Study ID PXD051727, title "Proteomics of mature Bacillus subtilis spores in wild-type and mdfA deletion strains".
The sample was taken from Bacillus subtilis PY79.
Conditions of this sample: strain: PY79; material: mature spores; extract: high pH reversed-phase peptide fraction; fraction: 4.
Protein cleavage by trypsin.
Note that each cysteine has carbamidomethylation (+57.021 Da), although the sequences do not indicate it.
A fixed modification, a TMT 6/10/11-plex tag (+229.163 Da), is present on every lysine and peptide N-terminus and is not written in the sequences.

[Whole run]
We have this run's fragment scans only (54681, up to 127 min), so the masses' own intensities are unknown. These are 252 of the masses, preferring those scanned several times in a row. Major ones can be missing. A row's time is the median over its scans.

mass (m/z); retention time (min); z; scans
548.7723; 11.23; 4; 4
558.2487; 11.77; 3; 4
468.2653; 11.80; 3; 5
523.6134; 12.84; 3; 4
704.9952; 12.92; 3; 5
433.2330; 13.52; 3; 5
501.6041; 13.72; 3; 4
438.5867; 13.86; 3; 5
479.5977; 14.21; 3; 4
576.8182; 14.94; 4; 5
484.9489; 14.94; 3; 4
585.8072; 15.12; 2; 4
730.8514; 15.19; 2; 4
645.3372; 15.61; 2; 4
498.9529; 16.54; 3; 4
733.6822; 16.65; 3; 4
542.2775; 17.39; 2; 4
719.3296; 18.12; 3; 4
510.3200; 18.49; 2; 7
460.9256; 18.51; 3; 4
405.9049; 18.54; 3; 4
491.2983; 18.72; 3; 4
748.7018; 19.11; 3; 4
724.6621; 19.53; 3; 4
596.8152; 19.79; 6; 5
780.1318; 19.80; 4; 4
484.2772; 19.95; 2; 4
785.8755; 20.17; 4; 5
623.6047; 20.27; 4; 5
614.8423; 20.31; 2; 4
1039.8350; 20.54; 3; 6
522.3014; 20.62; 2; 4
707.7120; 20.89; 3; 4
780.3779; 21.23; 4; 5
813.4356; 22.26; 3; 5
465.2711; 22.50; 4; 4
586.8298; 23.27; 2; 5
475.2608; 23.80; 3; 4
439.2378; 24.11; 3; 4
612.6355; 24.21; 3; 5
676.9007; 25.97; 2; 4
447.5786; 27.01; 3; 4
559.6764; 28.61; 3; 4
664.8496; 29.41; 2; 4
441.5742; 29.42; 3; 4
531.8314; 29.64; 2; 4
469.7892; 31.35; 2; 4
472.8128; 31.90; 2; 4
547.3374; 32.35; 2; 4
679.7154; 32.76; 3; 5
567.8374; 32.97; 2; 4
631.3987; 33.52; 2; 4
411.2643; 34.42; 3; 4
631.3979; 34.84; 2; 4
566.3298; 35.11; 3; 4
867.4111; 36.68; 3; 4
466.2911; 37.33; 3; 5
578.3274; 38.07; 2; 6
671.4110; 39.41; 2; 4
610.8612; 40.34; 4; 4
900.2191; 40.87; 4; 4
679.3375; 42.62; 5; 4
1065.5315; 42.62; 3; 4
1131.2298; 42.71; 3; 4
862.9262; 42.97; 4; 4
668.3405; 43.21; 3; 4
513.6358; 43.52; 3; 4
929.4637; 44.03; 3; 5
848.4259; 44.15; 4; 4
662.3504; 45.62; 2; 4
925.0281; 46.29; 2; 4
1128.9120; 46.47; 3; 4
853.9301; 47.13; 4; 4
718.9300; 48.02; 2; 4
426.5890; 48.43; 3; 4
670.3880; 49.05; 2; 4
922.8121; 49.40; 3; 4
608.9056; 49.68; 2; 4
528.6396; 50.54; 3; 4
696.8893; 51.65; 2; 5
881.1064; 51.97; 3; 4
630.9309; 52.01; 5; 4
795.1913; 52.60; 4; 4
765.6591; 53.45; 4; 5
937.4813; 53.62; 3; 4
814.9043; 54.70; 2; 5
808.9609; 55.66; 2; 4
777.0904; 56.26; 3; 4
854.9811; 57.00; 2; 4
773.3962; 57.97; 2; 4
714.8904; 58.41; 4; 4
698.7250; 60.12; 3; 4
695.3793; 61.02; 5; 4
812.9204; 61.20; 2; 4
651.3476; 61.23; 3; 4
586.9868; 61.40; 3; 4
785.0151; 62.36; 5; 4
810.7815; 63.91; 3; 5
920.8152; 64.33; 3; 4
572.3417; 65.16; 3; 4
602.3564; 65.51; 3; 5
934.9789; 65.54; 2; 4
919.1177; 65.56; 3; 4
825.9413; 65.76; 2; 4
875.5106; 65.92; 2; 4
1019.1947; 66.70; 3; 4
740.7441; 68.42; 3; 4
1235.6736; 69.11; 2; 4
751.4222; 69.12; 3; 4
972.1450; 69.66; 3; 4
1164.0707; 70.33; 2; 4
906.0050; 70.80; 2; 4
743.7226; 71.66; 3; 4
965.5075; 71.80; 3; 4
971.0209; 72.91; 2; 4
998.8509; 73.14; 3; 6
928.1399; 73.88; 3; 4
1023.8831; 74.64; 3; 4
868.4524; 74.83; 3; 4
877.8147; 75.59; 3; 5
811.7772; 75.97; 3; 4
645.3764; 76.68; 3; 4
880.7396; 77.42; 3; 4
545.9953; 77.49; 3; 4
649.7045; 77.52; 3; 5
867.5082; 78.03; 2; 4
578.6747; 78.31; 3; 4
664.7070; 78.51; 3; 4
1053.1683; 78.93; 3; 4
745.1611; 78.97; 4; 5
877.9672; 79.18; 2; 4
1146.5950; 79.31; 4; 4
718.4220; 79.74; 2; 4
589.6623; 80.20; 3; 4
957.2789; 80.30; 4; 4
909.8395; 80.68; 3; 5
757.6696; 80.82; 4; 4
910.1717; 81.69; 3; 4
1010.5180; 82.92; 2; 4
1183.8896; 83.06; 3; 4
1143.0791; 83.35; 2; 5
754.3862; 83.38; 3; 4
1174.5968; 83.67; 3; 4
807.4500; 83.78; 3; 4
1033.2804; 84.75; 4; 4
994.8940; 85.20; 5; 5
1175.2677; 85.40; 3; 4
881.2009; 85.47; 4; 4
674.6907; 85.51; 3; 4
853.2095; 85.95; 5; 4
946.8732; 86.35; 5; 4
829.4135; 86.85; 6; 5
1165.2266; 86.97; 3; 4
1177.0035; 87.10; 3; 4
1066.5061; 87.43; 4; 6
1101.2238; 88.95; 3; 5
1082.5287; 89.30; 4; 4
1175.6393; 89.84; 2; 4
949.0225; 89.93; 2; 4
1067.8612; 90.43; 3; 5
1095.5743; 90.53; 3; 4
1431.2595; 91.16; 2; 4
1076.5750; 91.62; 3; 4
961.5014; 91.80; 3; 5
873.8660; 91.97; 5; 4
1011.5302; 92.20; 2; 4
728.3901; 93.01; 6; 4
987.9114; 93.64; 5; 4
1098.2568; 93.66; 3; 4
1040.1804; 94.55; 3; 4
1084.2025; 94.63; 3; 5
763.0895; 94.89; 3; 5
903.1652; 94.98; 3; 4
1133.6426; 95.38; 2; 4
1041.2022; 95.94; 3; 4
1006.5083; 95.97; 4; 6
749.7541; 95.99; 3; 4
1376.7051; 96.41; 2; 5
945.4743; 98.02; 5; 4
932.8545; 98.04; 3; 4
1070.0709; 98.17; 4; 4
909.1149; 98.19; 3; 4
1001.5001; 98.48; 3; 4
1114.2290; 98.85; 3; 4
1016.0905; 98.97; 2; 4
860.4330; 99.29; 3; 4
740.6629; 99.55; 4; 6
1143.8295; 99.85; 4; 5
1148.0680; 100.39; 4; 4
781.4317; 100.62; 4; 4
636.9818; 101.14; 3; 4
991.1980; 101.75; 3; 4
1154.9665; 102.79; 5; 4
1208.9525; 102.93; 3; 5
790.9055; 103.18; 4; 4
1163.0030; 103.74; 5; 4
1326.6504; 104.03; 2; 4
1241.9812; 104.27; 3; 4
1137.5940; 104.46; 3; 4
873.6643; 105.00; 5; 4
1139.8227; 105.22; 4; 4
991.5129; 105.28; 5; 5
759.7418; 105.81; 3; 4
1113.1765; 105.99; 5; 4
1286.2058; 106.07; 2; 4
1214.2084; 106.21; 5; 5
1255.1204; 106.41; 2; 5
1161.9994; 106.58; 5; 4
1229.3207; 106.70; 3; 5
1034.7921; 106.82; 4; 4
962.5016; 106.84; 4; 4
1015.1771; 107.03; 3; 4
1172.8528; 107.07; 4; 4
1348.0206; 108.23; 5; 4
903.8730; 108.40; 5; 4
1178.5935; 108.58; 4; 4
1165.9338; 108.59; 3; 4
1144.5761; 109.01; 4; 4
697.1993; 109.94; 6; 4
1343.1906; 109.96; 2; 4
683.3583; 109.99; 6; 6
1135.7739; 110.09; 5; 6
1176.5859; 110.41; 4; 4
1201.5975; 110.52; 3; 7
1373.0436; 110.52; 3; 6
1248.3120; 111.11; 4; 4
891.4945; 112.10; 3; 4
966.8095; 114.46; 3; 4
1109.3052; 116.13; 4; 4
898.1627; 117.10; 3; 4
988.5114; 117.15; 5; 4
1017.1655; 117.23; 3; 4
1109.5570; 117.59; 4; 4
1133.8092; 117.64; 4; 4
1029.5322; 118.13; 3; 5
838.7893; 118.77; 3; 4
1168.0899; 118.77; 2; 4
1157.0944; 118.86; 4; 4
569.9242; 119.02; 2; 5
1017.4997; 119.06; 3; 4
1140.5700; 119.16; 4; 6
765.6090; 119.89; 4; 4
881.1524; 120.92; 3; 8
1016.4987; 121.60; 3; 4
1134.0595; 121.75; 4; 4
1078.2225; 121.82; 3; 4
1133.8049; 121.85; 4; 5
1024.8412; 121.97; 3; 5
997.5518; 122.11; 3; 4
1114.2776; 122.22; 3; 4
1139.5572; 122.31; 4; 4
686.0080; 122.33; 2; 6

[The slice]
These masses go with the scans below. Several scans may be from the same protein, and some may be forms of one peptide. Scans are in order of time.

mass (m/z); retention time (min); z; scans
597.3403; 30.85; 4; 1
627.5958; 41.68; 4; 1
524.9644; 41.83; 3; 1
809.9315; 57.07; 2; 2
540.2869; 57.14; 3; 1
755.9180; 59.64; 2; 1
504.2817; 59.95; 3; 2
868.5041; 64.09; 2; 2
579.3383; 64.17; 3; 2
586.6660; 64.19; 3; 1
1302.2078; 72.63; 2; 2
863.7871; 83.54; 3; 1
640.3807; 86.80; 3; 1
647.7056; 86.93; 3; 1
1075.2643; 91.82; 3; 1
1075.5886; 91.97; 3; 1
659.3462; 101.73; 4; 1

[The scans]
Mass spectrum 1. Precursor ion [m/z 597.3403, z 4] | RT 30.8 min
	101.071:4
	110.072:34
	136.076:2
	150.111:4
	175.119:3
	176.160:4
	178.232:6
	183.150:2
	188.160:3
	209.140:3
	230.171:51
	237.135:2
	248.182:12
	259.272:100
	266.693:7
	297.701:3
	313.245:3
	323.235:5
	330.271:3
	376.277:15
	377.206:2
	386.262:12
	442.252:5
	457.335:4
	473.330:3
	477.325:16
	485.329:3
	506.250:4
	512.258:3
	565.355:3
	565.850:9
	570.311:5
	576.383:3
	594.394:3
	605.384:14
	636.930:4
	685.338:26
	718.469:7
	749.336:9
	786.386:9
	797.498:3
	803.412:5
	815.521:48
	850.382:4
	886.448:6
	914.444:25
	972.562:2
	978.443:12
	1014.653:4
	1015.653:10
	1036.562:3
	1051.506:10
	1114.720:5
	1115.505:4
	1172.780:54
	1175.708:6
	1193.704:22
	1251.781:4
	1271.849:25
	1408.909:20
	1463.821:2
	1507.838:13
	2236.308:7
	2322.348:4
Interpreted peaks:
ion	m/z
y1 +K	376.28
y2 +T	477.33
y3 +Q	605.38
y4 +L	718.47
y5 +P	815.52
y6 +K	1172.78
y7 +V	1271.85
y8 +H	1408.91
b1 +M(ox)	377.21
b2 +E	506.25
b4 +QD	749.34
b5 +T	850.38
b6 +Q	978.44
b7 +H	1115.51
b2-CH4SO	442.25
b3-CH4SO	570.31
b4-CH4SO	685.34
b5-CH4SO	786.39
b6-CH4SO	914.44
b7-CH4SO	1051.51
b9-CH4SO	1507.84
int. HVK	594.39
imm Q	101.07
imm H	110.07
intact tag	230.17
Top candidate: M(ox)EQDTQHVKPLQTK (firm)

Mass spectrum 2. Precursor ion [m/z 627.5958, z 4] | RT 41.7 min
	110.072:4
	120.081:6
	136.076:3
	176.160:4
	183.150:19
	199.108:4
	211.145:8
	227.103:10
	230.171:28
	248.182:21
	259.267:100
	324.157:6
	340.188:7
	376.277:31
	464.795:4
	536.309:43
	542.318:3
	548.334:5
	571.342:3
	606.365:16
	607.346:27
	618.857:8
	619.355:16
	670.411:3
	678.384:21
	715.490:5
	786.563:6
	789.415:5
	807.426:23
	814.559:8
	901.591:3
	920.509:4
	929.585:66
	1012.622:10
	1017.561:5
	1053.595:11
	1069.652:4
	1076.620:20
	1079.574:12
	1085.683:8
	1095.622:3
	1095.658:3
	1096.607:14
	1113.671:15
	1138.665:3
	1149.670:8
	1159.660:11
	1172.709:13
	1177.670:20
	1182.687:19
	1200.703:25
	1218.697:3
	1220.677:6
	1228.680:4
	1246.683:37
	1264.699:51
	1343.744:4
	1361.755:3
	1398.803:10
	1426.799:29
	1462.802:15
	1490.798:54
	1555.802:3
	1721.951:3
Interpreted peaks:
ion	m/z
y1 +K	376.28
y2 +C	536.31
y3 +A	607.35
y4 +A	678.38
y5 +E	807.43
y6 +I	920.51
y7 +P	1017.56
b3 +KAG	715.49
b4 +V	814.56
b5 +D	929.59
b6 +M(ox)	1076.62
b7 +T	1177.67
b8 +S	1264.70
b9 +P	1361.76
b10 +E	1490.80
y5-H2O	789.42
b6-CH4SO	1012.62
b7-CH4SO	1113.67
b7-H2O	1159.66
b8-CH4SO	1200.70
b8-H2O	1246.68
b9-H2O	1343.74
b10-CH4SO	1426.80
a4	786.56
a5	901.59
a7	1149.67
a10	1462.80
int. PI-CO	183.15
int. PE-CO	199.11
int. PI	211.15
int. PE	227.10
int. PEP	324.16
int. EPI	340.19
intact tag	230.17
Top candidate: KAGVDM(ox)TSPEPIEAACK (good)

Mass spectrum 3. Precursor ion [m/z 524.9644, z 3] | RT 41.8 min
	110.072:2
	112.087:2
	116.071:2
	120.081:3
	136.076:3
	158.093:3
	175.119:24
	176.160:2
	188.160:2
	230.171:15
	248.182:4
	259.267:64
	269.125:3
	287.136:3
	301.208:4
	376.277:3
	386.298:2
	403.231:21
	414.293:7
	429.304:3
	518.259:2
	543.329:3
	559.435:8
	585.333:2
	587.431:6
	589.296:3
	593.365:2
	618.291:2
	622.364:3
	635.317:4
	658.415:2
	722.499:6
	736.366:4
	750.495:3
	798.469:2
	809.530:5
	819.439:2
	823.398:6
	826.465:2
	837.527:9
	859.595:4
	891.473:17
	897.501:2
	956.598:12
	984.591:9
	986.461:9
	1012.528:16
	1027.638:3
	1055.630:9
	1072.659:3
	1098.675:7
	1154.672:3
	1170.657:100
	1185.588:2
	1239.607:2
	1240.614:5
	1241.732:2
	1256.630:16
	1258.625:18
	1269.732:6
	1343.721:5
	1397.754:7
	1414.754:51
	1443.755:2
Interpreted peaks:
ion	m/z
y1 +R	175.12
y3 +VE	403.23
y4 +D	518.26
y5 +A	589.30
y6 +F	736.37
y7 +S	823.40
y8 +Y	986.46
b1 +K	587.43
b2 +Y	750.50
b3 +S	837.53
b4 +F	984.59
b5 +A	1055.63
b6 +D	1170.66
b7 +V	1269.73
y1-NH3	158.09
y2-NH3	287.14
a1	559.44
a2	722.50
a3	809.53
a4	956.60
a5	1027.64
a7	1241.73
imm R-NH3	112.09
imm F	120.08
imm Y	136.08
intact tag	230.17
Top candidate: KYSFADVER (firm)

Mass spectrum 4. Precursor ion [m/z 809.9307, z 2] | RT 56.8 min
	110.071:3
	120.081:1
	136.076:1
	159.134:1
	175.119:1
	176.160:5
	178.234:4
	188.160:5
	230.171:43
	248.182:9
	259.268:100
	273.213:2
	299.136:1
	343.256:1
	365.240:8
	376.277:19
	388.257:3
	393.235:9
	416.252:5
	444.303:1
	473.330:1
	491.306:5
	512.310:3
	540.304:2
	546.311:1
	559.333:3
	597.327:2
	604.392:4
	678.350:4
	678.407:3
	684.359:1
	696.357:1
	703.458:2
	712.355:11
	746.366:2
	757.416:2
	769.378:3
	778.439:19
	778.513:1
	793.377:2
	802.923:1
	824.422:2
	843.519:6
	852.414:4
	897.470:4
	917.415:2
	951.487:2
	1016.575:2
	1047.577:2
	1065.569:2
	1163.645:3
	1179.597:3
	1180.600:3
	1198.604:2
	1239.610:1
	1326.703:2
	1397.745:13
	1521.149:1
Interpreted peaks:
ion	m/z
y1 +K	376.28
y2 +D	491.31
y3 +I	604.39
y4 +V	703.46
b1 +Y	393.24
b2 +F	540.30
b3 +G	597.33
b4 +D	712.36
b5 +G	769.38
y6-CH4SO	843.52
b6-CH4SO	852.41
b7-CH4SO	951.49
b9-CH4SO	1179.60
a1	365.24
a2	512.31
a4	684.36
imm F	120.08
imm Y	136.08
intact tag	230.17
b9-CH4SO iso1	1180.60
Top candidate: YFGDGM(ox)VIDK (firm)

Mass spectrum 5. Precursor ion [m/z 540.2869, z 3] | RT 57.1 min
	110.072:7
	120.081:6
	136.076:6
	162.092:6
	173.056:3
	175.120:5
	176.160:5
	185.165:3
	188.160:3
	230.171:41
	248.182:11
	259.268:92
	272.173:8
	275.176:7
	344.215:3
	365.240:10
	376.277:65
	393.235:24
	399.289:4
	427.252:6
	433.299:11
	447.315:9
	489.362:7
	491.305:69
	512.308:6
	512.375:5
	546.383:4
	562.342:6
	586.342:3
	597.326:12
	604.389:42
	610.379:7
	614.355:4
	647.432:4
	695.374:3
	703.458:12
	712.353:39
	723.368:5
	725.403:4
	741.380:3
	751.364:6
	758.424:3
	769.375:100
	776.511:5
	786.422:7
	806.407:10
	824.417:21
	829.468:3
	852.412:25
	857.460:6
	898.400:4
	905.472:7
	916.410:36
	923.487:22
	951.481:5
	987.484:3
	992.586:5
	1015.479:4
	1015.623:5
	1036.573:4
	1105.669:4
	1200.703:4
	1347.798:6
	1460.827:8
The same neutral mass as scan 4, at another charge and at about the same time. Recurring here: scan 4's b1, b3, b4, b5, y1, y2, y3 and y4.
Interpreted peaks:
ion	m/z
y1 +K	376.28
y2 +D	491.31
y3 +I	604.39
y4 +V	703.46
b1 +Y	393.24
b3 +FG	597.33
b4 +D	712.35
b5 +G	769.38
b6 +M(ox)	916.41
b7 +V	1015.48
b5-H2O	751.36
b6-CH4SO	852.41
b6-H2O	898.40
b7-CH4SO	951.48
a1	365.24
a2	512.31
a5	741.38
a7	987.48
int. GD	173.06
imm F	120.08
imm Y	136.08
intact tag	230.17
Top candidate: YFGDGM(ox)VIDK (good)

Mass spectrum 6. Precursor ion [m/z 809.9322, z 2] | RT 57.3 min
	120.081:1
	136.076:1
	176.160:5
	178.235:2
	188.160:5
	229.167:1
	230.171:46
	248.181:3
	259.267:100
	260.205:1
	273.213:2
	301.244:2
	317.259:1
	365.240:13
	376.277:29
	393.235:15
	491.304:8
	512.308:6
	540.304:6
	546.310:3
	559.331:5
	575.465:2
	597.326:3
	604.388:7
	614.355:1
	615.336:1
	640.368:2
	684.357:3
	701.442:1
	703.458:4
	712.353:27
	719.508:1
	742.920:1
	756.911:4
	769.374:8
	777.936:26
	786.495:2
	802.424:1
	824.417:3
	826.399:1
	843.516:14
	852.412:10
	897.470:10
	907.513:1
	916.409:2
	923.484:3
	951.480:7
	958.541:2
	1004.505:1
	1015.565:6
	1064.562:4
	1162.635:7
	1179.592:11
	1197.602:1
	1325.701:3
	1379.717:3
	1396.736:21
The same precursor as scan 4. Shared peaks include that scan's b2, b3, b4, b5, y1, y2, y3 and y4.
Interpreted peaks:
ion	m/z
y1 +K	376.28
y2 +D	491.30
y3 +I	604.39
y4 +V	703.46
y6 +GM(ox)	907.51
b1 +Y	393.24
b2 +F	540.30
b3 +G	597.33
b4 +D	712.35
b5 +G	769.37
b6 +M(ox)	916.41
y5-CH4SO	786.50
y6-CH4SO	843.52
y7-CH4SO	958.54
y8-CH4SO	1015.57
y9-CH4SO	1162.64
b6-CH4SO	852.41
b7-CH4SO	951.48
b8-CH4SO	1064.56
b9-CH4SO	1179.59
a1	365.24
a2	512.31
a4	684.36
parent-CH4SO++	777.94
imm F	120.08
imm Y	136.08
intact tag	230.17
Top candidate: YFGDGM(ox)VIDK (firm)

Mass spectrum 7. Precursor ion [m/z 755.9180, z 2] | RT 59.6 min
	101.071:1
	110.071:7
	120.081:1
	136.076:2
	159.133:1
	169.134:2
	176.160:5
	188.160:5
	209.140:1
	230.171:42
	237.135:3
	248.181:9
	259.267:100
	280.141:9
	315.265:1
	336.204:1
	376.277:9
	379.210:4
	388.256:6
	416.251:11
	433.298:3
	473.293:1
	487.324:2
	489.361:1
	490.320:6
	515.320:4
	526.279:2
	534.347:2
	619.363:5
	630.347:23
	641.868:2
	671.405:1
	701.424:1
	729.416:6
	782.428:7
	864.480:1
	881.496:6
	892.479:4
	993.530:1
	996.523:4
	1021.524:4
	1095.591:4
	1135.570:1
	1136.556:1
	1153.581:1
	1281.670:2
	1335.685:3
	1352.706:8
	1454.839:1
Interpreted peaks:
ion	m/z
y1 +K	376.28
y2 +N	490.32
y3 +E	619.36
y4 +Y	782.43
y5 +V	881.50
y6 +D	996.52
y7 +V	1095.59
b1 +W	416.25
b2 +V	515.32
b3 +D	630.35
b4 +V	729.42
b5 +Y	892.48
b6 +E	1021.52
b7 +N	1135.57
y2-NH3	473.29
a1	388.26
a2	487.32
a4	701.42
a5	864.48
a6	993.53
imm Y	136.08
intact tag	230.17
Top candidate: WVDVYENK (firm)

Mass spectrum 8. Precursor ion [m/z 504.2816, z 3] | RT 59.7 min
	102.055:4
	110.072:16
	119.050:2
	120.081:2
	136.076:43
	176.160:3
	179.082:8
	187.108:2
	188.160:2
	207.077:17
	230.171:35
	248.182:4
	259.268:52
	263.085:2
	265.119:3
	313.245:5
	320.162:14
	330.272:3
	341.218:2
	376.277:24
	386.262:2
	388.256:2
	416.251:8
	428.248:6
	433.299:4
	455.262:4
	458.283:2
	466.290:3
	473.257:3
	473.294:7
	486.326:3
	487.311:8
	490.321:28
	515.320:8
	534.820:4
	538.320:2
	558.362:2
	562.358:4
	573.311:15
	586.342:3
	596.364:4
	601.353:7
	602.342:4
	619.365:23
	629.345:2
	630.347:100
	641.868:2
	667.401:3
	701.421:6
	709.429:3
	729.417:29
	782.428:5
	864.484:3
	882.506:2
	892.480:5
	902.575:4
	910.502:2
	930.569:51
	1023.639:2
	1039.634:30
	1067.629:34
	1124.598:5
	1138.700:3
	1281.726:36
Same neutral mass as scan 7, at another charge and at about the same time. The peaks in common include scan 7's b2, b3, b4, b5, y1, y2, y3 and y4.
Interpreted peaks:
ion	m/z
y1 +K	376.28
y2 +N	490.32
y3 +E	619.37
y4 +Y	782.43
b1 +W	416.25
b2 +V	515.32
b3 +D	630.35
b4 +V	729.42
b5 +Y	892.48
y2-NH3	473.29
y3-H2O	601.35
a1	388.26
a4	701.42
a5	864.48
imm E	102.06
imm Y	136.08
intact tag	230.17
Top candidate: WVDVYENK (firm)

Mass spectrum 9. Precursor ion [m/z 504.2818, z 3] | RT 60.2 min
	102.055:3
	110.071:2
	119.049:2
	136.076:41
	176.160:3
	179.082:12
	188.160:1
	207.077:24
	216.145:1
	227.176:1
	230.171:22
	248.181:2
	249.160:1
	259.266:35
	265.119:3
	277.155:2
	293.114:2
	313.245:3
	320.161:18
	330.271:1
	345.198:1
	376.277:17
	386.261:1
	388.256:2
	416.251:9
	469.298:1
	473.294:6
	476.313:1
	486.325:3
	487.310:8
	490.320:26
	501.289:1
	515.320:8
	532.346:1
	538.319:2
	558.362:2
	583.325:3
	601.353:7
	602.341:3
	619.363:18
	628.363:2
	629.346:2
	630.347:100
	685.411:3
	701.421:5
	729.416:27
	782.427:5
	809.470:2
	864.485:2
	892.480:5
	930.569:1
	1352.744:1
Same precursor as scan 8. Recurring here: that scan's b2, b3, b4, b5, y1, y2, y3 and y4.
Interpreted peaks:
ion	m/z
y1 +K	376.28
y2 +N	490.32
y3 +E	619.36
y4 +Y	782.43
b1 +W	416.25
b2 +V	515.32
b3 +D	630.35
b4 +V	729.42
b5 +Y	892.48
y2-NH3	473.29
y3-H2O	601.35
a1	388.26
a4	701.42
a5	864.49
int. YE-CO	265.12
int. YE	293.11
imm E	102.06
imm Y	136.08
intact tag	230.17
Top candidate: WVDVYENK (firm)

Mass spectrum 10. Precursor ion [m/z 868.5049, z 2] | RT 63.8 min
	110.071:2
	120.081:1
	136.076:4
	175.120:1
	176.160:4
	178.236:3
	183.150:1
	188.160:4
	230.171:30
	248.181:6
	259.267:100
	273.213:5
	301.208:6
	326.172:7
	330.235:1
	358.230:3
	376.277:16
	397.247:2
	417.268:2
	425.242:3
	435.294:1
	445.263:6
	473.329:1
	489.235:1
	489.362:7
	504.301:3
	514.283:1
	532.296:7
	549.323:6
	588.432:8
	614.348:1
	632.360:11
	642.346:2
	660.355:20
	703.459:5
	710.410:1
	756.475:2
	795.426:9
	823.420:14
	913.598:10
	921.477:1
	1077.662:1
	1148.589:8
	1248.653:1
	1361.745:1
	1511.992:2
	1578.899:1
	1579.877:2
Interpreted peaks:
ion	m/z
y1 +K	376.28
y2 +L	489.36
y3 +V	588.43
y4 +D	703.46
y6 +PI	913.60
b1 +A	301.21
b2 +G	358.23
b3 +S	445.26
b4 +S	532.30
b5 +Q	660.36
b6 +Y	823.42
b9 +PID	1148.59
b4-H2O	514.28
b5-H2O	642.35
a1	273.21
a2	330.24
a3	417.27
a4	504.30
a5	632.36
a6	795.43
int. PID	326.17
int. PIDV	425.24
int. YPID	489.24
imm Y	136.08
intact tag	230.17
Top candidate: AGSSQYPIDVLK (firm)

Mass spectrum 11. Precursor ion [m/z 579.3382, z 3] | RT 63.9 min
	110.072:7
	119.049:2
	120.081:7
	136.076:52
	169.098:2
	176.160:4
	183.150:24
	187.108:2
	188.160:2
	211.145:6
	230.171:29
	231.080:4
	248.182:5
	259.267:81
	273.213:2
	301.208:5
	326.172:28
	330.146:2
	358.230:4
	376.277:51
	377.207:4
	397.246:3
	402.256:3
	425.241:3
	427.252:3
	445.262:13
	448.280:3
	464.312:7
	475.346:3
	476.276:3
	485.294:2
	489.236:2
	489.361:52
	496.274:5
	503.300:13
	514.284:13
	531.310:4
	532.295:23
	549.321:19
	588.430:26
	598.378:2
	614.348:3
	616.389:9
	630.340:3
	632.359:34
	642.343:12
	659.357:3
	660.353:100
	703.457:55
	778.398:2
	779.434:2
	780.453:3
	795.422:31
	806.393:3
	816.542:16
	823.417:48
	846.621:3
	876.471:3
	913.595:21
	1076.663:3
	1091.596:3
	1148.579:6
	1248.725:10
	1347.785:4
Same neutral mass as scan 10, at another charge and at about the same time. Recurring here: that scan's b5, b6, b9, y1, y2, y3, y4 and y6.
Interpreted peaks:
ion	m/z
y1 +K	376.28
y2 +L	489.36
y3 +V	588.43
y4 +D	703.46
y5 +I	816.54
y6 +P	913.60
y7 +Y	1076.66
b1 +A	301.21
b2 +G	358.23
b3 +S	445.26
b4 +S	532.30
b5 +Q	660.35
b6 +Y	823.42
b9 +PID	1148.58
b3-H2O	427.25
b4-H2O	514.28
b5-H2O	642.34
b6-NH3	806.39
a1	273.21
a5	632.36
a6	795.42
int. PI-CO	183.15
int. PI	211.15
int. PID	326.17
int. PIDV	425.24
int. YPID	489.24
imm Y	136.08
intact tag	230.17
Top candidate: AGSSQYPIDVLK (firm)

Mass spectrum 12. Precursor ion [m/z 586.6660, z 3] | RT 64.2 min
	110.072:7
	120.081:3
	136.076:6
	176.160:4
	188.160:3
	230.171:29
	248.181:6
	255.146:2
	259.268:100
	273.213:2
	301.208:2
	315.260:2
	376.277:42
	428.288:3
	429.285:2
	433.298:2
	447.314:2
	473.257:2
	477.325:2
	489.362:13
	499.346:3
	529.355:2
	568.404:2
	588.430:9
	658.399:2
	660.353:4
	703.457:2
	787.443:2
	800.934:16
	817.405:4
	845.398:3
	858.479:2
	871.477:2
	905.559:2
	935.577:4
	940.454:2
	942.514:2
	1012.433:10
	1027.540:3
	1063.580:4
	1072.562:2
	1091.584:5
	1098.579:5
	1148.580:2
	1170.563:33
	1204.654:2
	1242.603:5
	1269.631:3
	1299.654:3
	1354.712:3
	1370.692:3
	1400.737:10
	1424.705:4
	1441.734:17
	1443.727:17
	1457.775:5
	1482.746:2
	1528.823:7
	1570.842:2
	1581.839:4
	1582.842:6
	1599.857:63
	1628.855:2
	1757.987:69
Relative to scan 10, the neutral mass is about 21.98 Da heavier. Recurring here: scan 10's b1, b5, y1, y2 and y3. Shifted by that mass: scan 10's b9 to 1170.56, y6 to 935.58.
Interpreted peaks:
ion	m/z
y1 +K	376.28
y2 +L	489.36
y3 +V	588.43
y6 +PID(na)	935.58
y11	1457.78
b1 +A	301.21
b5	660.35
b9	1170.56
b10 +V	1269.63
a1	273.21
parent	1757.99
imm Y	136.08
intact tag	230.17
Top candidate: AGSSQYPIDVLK + a sodium ion in place of a proton (+21.982 Da) (site open) (good)

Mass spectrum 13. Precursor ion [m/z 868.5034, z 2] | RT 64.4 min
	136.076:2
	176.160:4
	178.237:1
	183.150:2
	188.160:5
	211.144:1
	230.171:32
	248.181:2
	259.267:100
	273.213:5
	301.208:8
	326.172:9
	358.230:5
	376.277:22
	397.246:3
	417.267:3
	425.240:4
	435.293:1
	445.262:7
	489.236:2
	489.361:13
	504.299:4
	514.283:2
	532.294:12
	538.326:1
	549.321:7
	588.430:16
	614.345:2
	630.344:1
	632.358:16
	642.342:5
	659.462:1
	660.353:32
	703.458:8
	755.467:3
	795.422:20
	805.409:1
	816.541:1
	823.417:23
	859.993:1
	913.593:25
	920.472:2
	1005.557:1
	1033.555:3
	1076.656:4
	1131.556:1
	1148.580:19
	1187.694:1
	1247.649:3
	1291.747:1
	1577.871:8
The same neutral mass as scan 11, at another charge and at about the same time. Shared peaks include that scan's b9, y1, y2, y3, y4, y5, y6 and y7.
Interpreted peaks:
ion	m/z
y1 +K	376.28
y2 +L	489.36
y3 +V	588.43
y4 +D	703.46
y5 +I	816.54
y6 +P	913.59
y7 +Y	1076.66
y9 +SQ	1291.75
b1 +A	301.21
b2 +G	358.23
b3 +S	445.26
b4 +S	532.29
b5 +Q	660.35
b6 +Y	823.42
b7 +P	920.47
b8 +I	1033.56
b9 +D	1148.58
b10 +V	1247.65
y8-NH3	1187.69
b4-H2O	514.28
b5-H2O	642.34
b6-H2O	805.41
b9-NH3	1131.56
a1	273.21
a3	417.27
a4	504.30
a5	632.36
a6	795.42
a8	1005.56
parent-NH3++	859.99
int. PI-CO	183.15
int. PI	211.14
int. PID	326.17
int. PIDV	425.24
int. YPID	489.24
int. PIDVL	538.33
imm Y	136.08
intact tag	230.17
Top candidate: AGSSQYPIDVLK (firm)

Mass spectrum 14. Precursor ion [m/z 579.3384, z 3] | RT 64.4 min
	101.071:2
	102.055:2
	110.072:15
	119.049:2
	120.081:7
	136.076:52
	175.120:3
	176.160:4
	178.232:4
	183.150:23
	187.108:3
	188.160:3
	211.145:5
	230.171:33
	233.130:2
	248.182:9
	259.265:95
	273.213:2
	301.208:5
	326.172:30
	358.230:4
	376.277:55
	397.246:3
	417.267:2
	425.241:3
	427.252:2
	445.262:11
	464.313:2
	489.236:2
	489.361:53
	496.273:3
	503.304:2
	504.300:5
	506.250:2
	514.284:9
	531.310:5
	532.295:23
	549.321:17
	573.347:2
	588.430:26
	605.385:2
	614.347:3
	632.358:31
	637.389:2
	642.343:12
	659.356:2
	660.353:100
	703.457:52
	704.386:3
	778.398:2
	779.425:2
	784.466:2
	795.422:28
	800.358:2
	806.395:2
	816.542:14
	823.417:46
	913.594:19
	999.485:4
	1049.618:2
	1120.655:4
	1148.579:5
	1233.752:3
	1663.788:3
Same precursor as scan 11. Shared peaks include scan 11's b6, b9, y1, y2, y3, y4, y5 and y6.
Interpreted peaks:
ion	m/z
y1 +K	376.28
y2 +L	489.36
y3 +V	588.43
y4 +D	703.46
y5 +I	816.54
y6 +P	913.59
b1 +A	301.21
b2 +G	358.23
b3 +S	445.26
b4 +S	532.30
b5 +Q	660.35
b6 +Y	823.42
b9 +PID	1148.58
b3-H2O	427.25
b4-H2O	514.28
b5-H2O	642.34
b6-NH3	806.40
a1	273.21
a3	417.27
a4	504.30
a5	632.36
a6	795.42
int. PI-CO	183.15
int. PI	211.15
int. PID	326.17
int. PIDV	425.24
int. YPID	489.24
imm Q	101.07
imm Y	136.08
intact tag	230.17
Top candidate: AGSSQYPIDVLK (firm)

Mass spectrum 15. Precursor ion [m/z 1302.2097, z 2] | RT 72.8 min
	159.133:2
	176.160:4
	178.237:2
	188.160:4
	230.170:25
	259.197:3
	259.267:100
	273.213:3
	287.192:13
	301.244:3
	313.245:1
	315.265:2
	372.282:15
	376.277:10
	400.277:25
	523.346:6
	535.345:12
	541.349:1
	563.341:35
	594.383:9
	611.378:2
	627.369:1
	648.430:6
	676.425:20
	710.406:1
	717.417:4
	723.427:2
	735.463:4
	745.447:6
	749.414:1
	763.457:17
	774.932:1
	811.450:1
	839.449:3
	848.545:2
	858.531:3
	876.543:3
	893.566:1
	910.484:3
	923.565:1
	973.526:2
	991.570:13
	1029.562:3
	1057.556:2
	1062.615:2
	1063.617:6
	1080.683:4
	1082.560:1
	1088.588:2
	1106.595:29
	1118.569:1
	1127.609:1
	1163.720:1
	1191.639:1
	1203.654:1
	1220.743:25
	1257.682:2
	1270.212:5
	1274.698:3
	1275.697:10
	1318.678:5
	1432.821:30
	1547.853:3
Interpreted peaks: no assignments
Top candidate: unknown

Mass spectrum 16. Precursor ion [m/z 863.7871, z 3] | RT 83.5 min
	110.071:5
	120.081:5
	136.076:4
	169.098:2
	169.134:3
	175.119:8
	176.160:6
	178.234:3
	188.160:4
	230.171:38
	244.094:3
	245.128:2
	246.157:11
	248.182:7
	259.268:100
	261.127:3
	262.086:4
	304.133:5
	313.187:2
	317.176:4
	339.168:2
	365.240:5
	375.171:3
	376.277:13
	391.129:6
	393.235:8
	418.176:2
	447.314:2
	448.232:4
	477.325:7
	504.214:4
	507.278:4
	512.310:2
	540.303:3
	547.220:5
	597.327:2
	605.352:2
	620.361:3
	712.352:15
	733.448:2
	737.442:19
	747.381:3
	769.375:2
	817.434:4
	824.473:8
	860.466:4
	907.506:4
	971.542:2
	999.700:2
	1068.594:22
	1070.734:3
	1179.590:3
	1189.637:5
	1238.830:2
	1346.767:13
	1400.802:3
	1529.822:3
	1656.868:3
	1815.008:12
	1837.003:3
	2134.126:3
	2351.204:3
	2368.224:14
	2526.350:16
Against scan 6, the neutral mass is about 970.49 Da heavier. Shared peaks include that scan's b1, b2, b3, b4 and b5. Shifted by that mass: that scan's y1 to 1346.77 (y9 here).
Interpreted peaks:
ion	m/z
y1 +R	175.12
y3 +WS	448.23
y6 +GLE	747.38
y7 +I	860.47
y9 +KE	1346.77
b1 +Y	393.24
b2 +F	540.30
b3 +G	597.33
b4 +D	712.35
b5 +G	769.38
y2-NH3	245.13
b9-CH4SO	1179.59
a1	365.24
a2	512.31
imm F	120.08
imm Y	136.08
intact tag	230.17
Top candidate: YFGDGM(ox)VIDKEIGLEWSR (firm)

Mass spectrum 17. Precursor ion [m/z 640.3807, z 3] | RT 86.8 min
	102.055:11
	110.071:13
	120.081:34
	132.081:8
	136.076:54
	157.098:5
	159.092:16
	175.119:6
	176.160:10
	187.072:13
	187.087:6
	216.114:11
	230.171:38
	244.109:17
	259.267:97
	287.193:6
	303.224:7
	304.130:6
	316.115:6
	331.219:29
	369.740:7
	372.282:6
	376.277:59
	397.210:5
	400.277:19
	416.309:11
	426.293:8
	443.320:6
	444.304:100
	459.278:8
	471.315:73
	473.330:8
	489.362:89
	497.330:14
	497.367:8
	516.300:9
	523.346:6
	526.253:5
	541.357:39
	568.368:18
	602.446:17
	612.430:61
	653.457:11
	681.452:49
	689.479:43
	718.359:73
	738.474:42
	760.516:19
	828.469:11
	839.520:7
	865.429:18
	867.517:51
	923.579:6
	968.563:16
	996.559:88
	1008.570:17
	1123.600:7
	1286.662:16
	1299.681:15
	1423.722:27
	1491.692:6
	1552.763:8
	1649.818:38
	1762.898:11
Interpreted peaks:
ion	m/z
y1 +K	376.28
y2 +L	489.36
y3 +I	602.45
y4 +S	689.48
y5 +A	760.52
y6 +Y	923.58
b1 +G	287.19
b2 +L	400.28
b3 +A	471.32
b4 +P	568.37
b5 +L	681.45
b6 +G	738.47
b7 +E	867.52
b8 +E	996.56
b11-H2O	1299.68
a2	372.28
a3	443.32
a5	653.46
a7	839.52
a8	968.56
int. GE	187.07
int. GEE	316.12
int. PLGE	397.21
int. PLGEE	526.25
imm E	102.06
imm Y	136.08
intact tag	230.17
Top candidate: GLAPLGEEYASILK (firm)
Probably mixed in: TGAGSDFLGWVDLPEHYDKEEFAR (5+, m/z 640.33): y1 175.12, b3 459.28, b4 516.30, b6 718.36, b7 865.43, y6 1008.57, y7 1123.60, y8 1286.66, y9 1423.72, y10 1552.76, y11 1649.82, y12 1762.90

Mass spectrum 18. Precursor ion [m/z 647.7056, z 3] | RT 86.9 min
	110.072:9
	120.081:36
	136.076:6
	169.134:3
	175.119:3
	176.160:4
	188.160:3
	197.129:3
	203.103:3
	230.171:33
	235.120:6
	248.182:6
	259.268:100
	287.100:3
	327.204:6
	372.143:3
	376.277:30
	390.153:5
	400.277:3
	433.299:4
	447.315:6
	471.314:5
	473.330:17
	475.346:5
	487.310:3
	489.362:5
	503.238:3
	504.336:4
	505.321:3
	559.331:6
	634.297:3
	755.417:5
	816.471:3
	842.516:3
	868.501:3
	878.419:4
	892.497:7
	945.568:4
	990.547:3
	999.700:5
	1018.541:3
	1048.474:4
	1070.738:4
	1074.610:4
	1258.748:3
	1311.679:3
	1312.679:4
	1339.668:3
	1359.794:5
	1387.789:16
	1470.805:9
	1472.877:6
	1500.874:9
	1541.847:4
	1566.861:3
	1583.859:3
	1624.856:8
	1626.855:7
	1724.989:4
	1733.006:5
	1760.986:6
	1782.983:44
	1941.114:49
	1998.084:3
Interpreted peaks:
ion	m/z
y1 +K	376.28
y2 +L	489.36
y7	1074.61
y11	1470.81
y12 +A	1541.85
b2 +GL	400.28
b3 +A	471.31
b8	1018.54
b11 +YAS	1339.67
a8	990.55
a11	1311.68
parent	1941.11
imm Y	136.08
intact tag	230.17
a11 iso1	1312.68
Top candidate: GLAPLGEEYASILK with a sodium ion in place of a proton (+21.982 Da); the site is not settled (tentative)

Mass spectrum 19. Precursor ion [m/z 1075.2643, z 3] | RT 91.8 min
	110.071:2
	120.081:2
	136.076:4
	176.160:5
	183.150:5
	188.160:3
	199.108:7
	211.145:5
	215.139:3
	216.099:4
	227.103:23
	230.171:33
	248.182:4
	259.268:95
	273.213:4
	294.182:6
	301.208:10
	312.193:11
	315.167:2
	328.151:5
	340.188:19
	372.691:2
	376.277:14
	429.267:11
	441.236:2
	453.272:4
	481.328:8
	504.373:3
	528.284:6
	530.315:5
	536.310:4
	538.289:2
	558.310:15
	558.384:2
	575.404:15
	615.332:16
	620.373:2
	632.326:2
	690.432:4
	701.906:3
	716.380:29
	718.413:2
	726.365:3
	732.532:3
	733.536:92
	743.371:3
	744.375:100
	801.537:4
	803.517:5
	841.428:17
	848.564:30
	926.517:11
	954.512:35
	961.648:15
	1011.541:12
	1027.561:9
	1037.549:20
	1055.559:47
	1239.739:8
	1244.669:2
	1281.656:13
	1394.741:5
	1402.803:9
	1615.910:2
Interpreted peaks:
ion	m/z
y1 +K	376.28
y2 +K	733.54
y3 +N(deam)	848.56
y4 +L	961.65
y4++	481.33
y6 +YD	1239.74
y6++	620.37
y7 +Y	1402.80
y7++	701.91
y9 +NV	1615.91
b1 +A	301.21
b2 +Q	429.27
b3 +E	558.31
b4 +G	615.33
b5 +E	744.38
b6 +P	841.43
b7 +L	954.51
b8 +T	1055.56
b10 +PE	1281.66
b11 +L	1394.74
b5-H2O	726.37
b8-H2O	1037.55
a1	273.21
a3	530.32
a5	716.38
a7	926.52
a8	1027.56
int. PL-CO	183.15
int. TP	199.11
int. PL	211.15
int. LT	215.14
int. TN	216.10
int. EP	227.10
int. PLT-H2O	294.18
int. PLT	312.19
int. TNV	315.17
int. TPE	328.15
int. EPL	340.19
int. EPLT	441.24
int. PELL	453.27
int. PLTPE	538.29
imm Y	136.08
intact tag	230.17
Top candidate: AQEGEPLTPELLTNVYYDLN(deam)KK (firm)

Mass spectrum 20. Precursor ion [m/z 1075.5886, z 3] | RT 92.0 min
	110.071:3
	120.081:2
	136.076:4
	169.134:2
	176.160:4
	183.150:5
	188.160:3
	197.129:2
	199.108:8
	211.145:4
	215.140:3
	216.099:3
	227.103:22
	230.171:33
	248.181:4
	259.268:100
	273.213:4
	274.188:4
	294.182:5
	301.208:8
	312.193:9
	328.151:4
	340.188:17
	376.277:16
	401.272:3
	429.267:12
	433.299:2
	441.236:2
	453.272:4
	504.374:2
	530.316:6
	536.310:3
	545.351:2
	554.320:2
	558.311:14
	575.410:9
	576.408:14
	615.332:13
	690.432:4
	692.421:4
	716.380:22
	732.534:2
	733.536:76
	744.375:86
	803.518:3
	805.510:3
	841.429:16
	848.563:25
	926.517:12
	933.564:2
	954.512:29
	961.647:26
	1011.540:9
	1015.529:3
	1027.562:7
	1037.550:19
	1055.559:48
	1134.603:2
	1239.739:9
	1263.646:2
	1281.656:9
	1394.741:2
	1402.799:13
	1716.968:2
Interpreted peaks:
ion	m/z
y1 +K	376.28
y2 +K	733.54
y3 +N(deam)	848.56
y4 +L	961.65
y6 +YD	1239.74
y7 +Y	1402.80
y10 +TNV	1716.97
b1 +A	301.21
b2 +Q	429.27
b3 +E	558.31
b4 +G	615.33
b5 +E	744.38
b6 +P	841.43
b7 +L	954.51
b8 +T	1055.56
b10 +PE	1281.66
b11 +L	1394.74
b8-H2O	1037.55
b9-H2O	1134.60
b10-H2O	1263.65
a1	273.21
a2	401.27
a3	530.32
a5	716.38
a7	926.52
a8	1027.56
int. PL-CO	183.15
int. LT-H2O	197.13
int. TP	199.11
int. PL	211.15
int. LT	215.14
int. TN	216.10
int. EP	227.10
int. PLT-H2O	294.18
int. PLT	312.19
int. TPE	328.15
int. EPL	340.19
int. EPLT	441.24
int. PELL	453.27
int. PELLT	554.32
imm Y	136.08
intact tag	230.17
Top candidate: AQEGEPLTPELLTNVYYDLN(deam)KK as its M+1 isotope (tentative); else AQEGEPLTPELLTN(deam)VYYDLN(deam)KK (speculative)

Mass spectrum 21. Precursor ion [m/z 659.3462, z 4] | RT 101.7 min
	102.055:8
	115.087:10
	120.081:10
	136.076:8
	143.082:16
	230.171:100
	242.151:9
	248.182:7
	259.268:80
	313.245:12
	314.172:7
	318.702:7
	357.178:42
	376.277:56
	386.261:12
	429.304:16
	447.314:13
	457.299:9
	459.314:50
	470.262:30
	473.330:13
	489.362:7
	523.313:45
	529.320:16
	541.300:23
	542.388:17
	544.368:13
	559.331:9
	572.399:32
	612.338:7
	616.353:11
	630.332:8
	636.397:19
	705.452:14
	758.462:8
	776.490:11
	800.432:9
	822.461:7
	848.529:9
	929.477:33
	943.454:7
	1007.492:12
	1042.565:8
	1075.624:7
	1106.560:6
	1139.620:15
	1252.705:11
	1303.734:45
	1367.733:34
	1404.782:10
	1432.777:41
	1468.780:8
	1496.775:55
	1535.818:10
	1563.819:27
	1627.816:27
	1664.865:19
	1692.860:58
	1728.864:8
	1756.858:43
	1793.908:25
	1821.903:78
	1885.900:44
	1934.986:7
Interpreted peaks:
ion	m/z
y1 +K	376.28
y2 +M(ox)	523.31
y3 +L	636.40
y3++	318.70
b5	1139.62
b6 +L	1252.71
b7 +D	1367.73
b8 +E	1496.78
b9 +M	1627.82
b10 +E	1756.86
b11 +E	1885.90
b11++	943.45
y2-CH4SO	459.31
y3-CH4SO	572.40
b5-CH4SO	1075.62
b7-CH4SO	1303.73
b8-CH4SO	1432.78
b9-CH4SO	1563.82
b10-CH4SO	1692.86
b11-CH4SO	1821.90
b12-CH4SO	1934.99
a8	1468.78
a10	1728.86
int. EEK	616.35
imm E	102.06
imm F	120.08
intact tag	230.17
Top candidate: M(ox)FEEKLDEMEELLM(ox)K (firm)
Probably mixed in: DVGEIGEILGELM(ox)K (3+, m/z 659.70): b4 630.33, b6 800.43, y5 822.46, b7 929.48, b8 1042.57

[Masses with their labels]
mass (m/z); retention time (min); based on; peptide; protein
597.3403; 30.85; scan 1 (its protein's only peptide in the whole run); M(ox)EQDTQHVKPLQTK; kinA (rests on one peptide)
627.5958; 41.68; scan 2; KAGVDM(ox)TSPEPIEAACK; pepF
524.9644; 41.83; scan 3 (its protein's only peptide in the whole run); KYSFADVER; tnrA (rests on one peptide)
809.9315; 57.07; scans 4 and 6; YFGDGM(ox)VIDK; pepF
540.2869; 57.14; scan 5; YFGDGM(ox)VIDK; pepF
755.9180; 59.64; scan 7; WVDVYENK; pepF
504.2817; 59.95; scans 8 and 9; WVDVYENK; pepF
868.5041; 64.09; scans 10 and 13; AGSSQYPIDVLK; pepF
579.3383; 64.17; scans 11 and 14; AGSSQYPIDVLK; pepF
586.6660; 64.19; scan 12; AGSSQYPIDVLK + a sodium ion in place of a proton (+21.982 Da) (site open); pepF
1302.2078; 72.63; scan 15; not assigned; -
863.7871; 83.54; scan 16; YFGDGM(ox)VIDKEIGLEWSR; pepF
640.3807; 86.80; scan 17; GLAPLGEEYASILK; pepF
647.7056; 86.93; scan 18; GLAPLGEEYASILK plus a sodium ion in place of a proton (+21.982 Da), site not determined (only a guess); pepF, if the peptide is right
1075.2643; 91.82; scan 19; AQEGEPLTPELLTNVYYDLN(deam)KK; pepF
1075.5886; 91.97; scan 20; AQEGEPLTPELLTNVYYDLN(deam)KK as its M+1 isotope (uncertain); pepF, if the peptide is right
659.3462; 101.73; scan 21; M(ox)FEEKLDEMEELLM(ox)K; pepF

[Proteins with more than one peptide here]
- Scans 2, 4, 5, 6, 7, 8, 9, 10, 11, 12, 13, 14, 16, 17, 19 and 21: 8 peptides of Oligopeptidase PepF (pepF, O31605). These scans cover residues 395-408, 415-422, 540-579 and 623-666 of its 670 residues. Scans 18 and 20 may belong here too.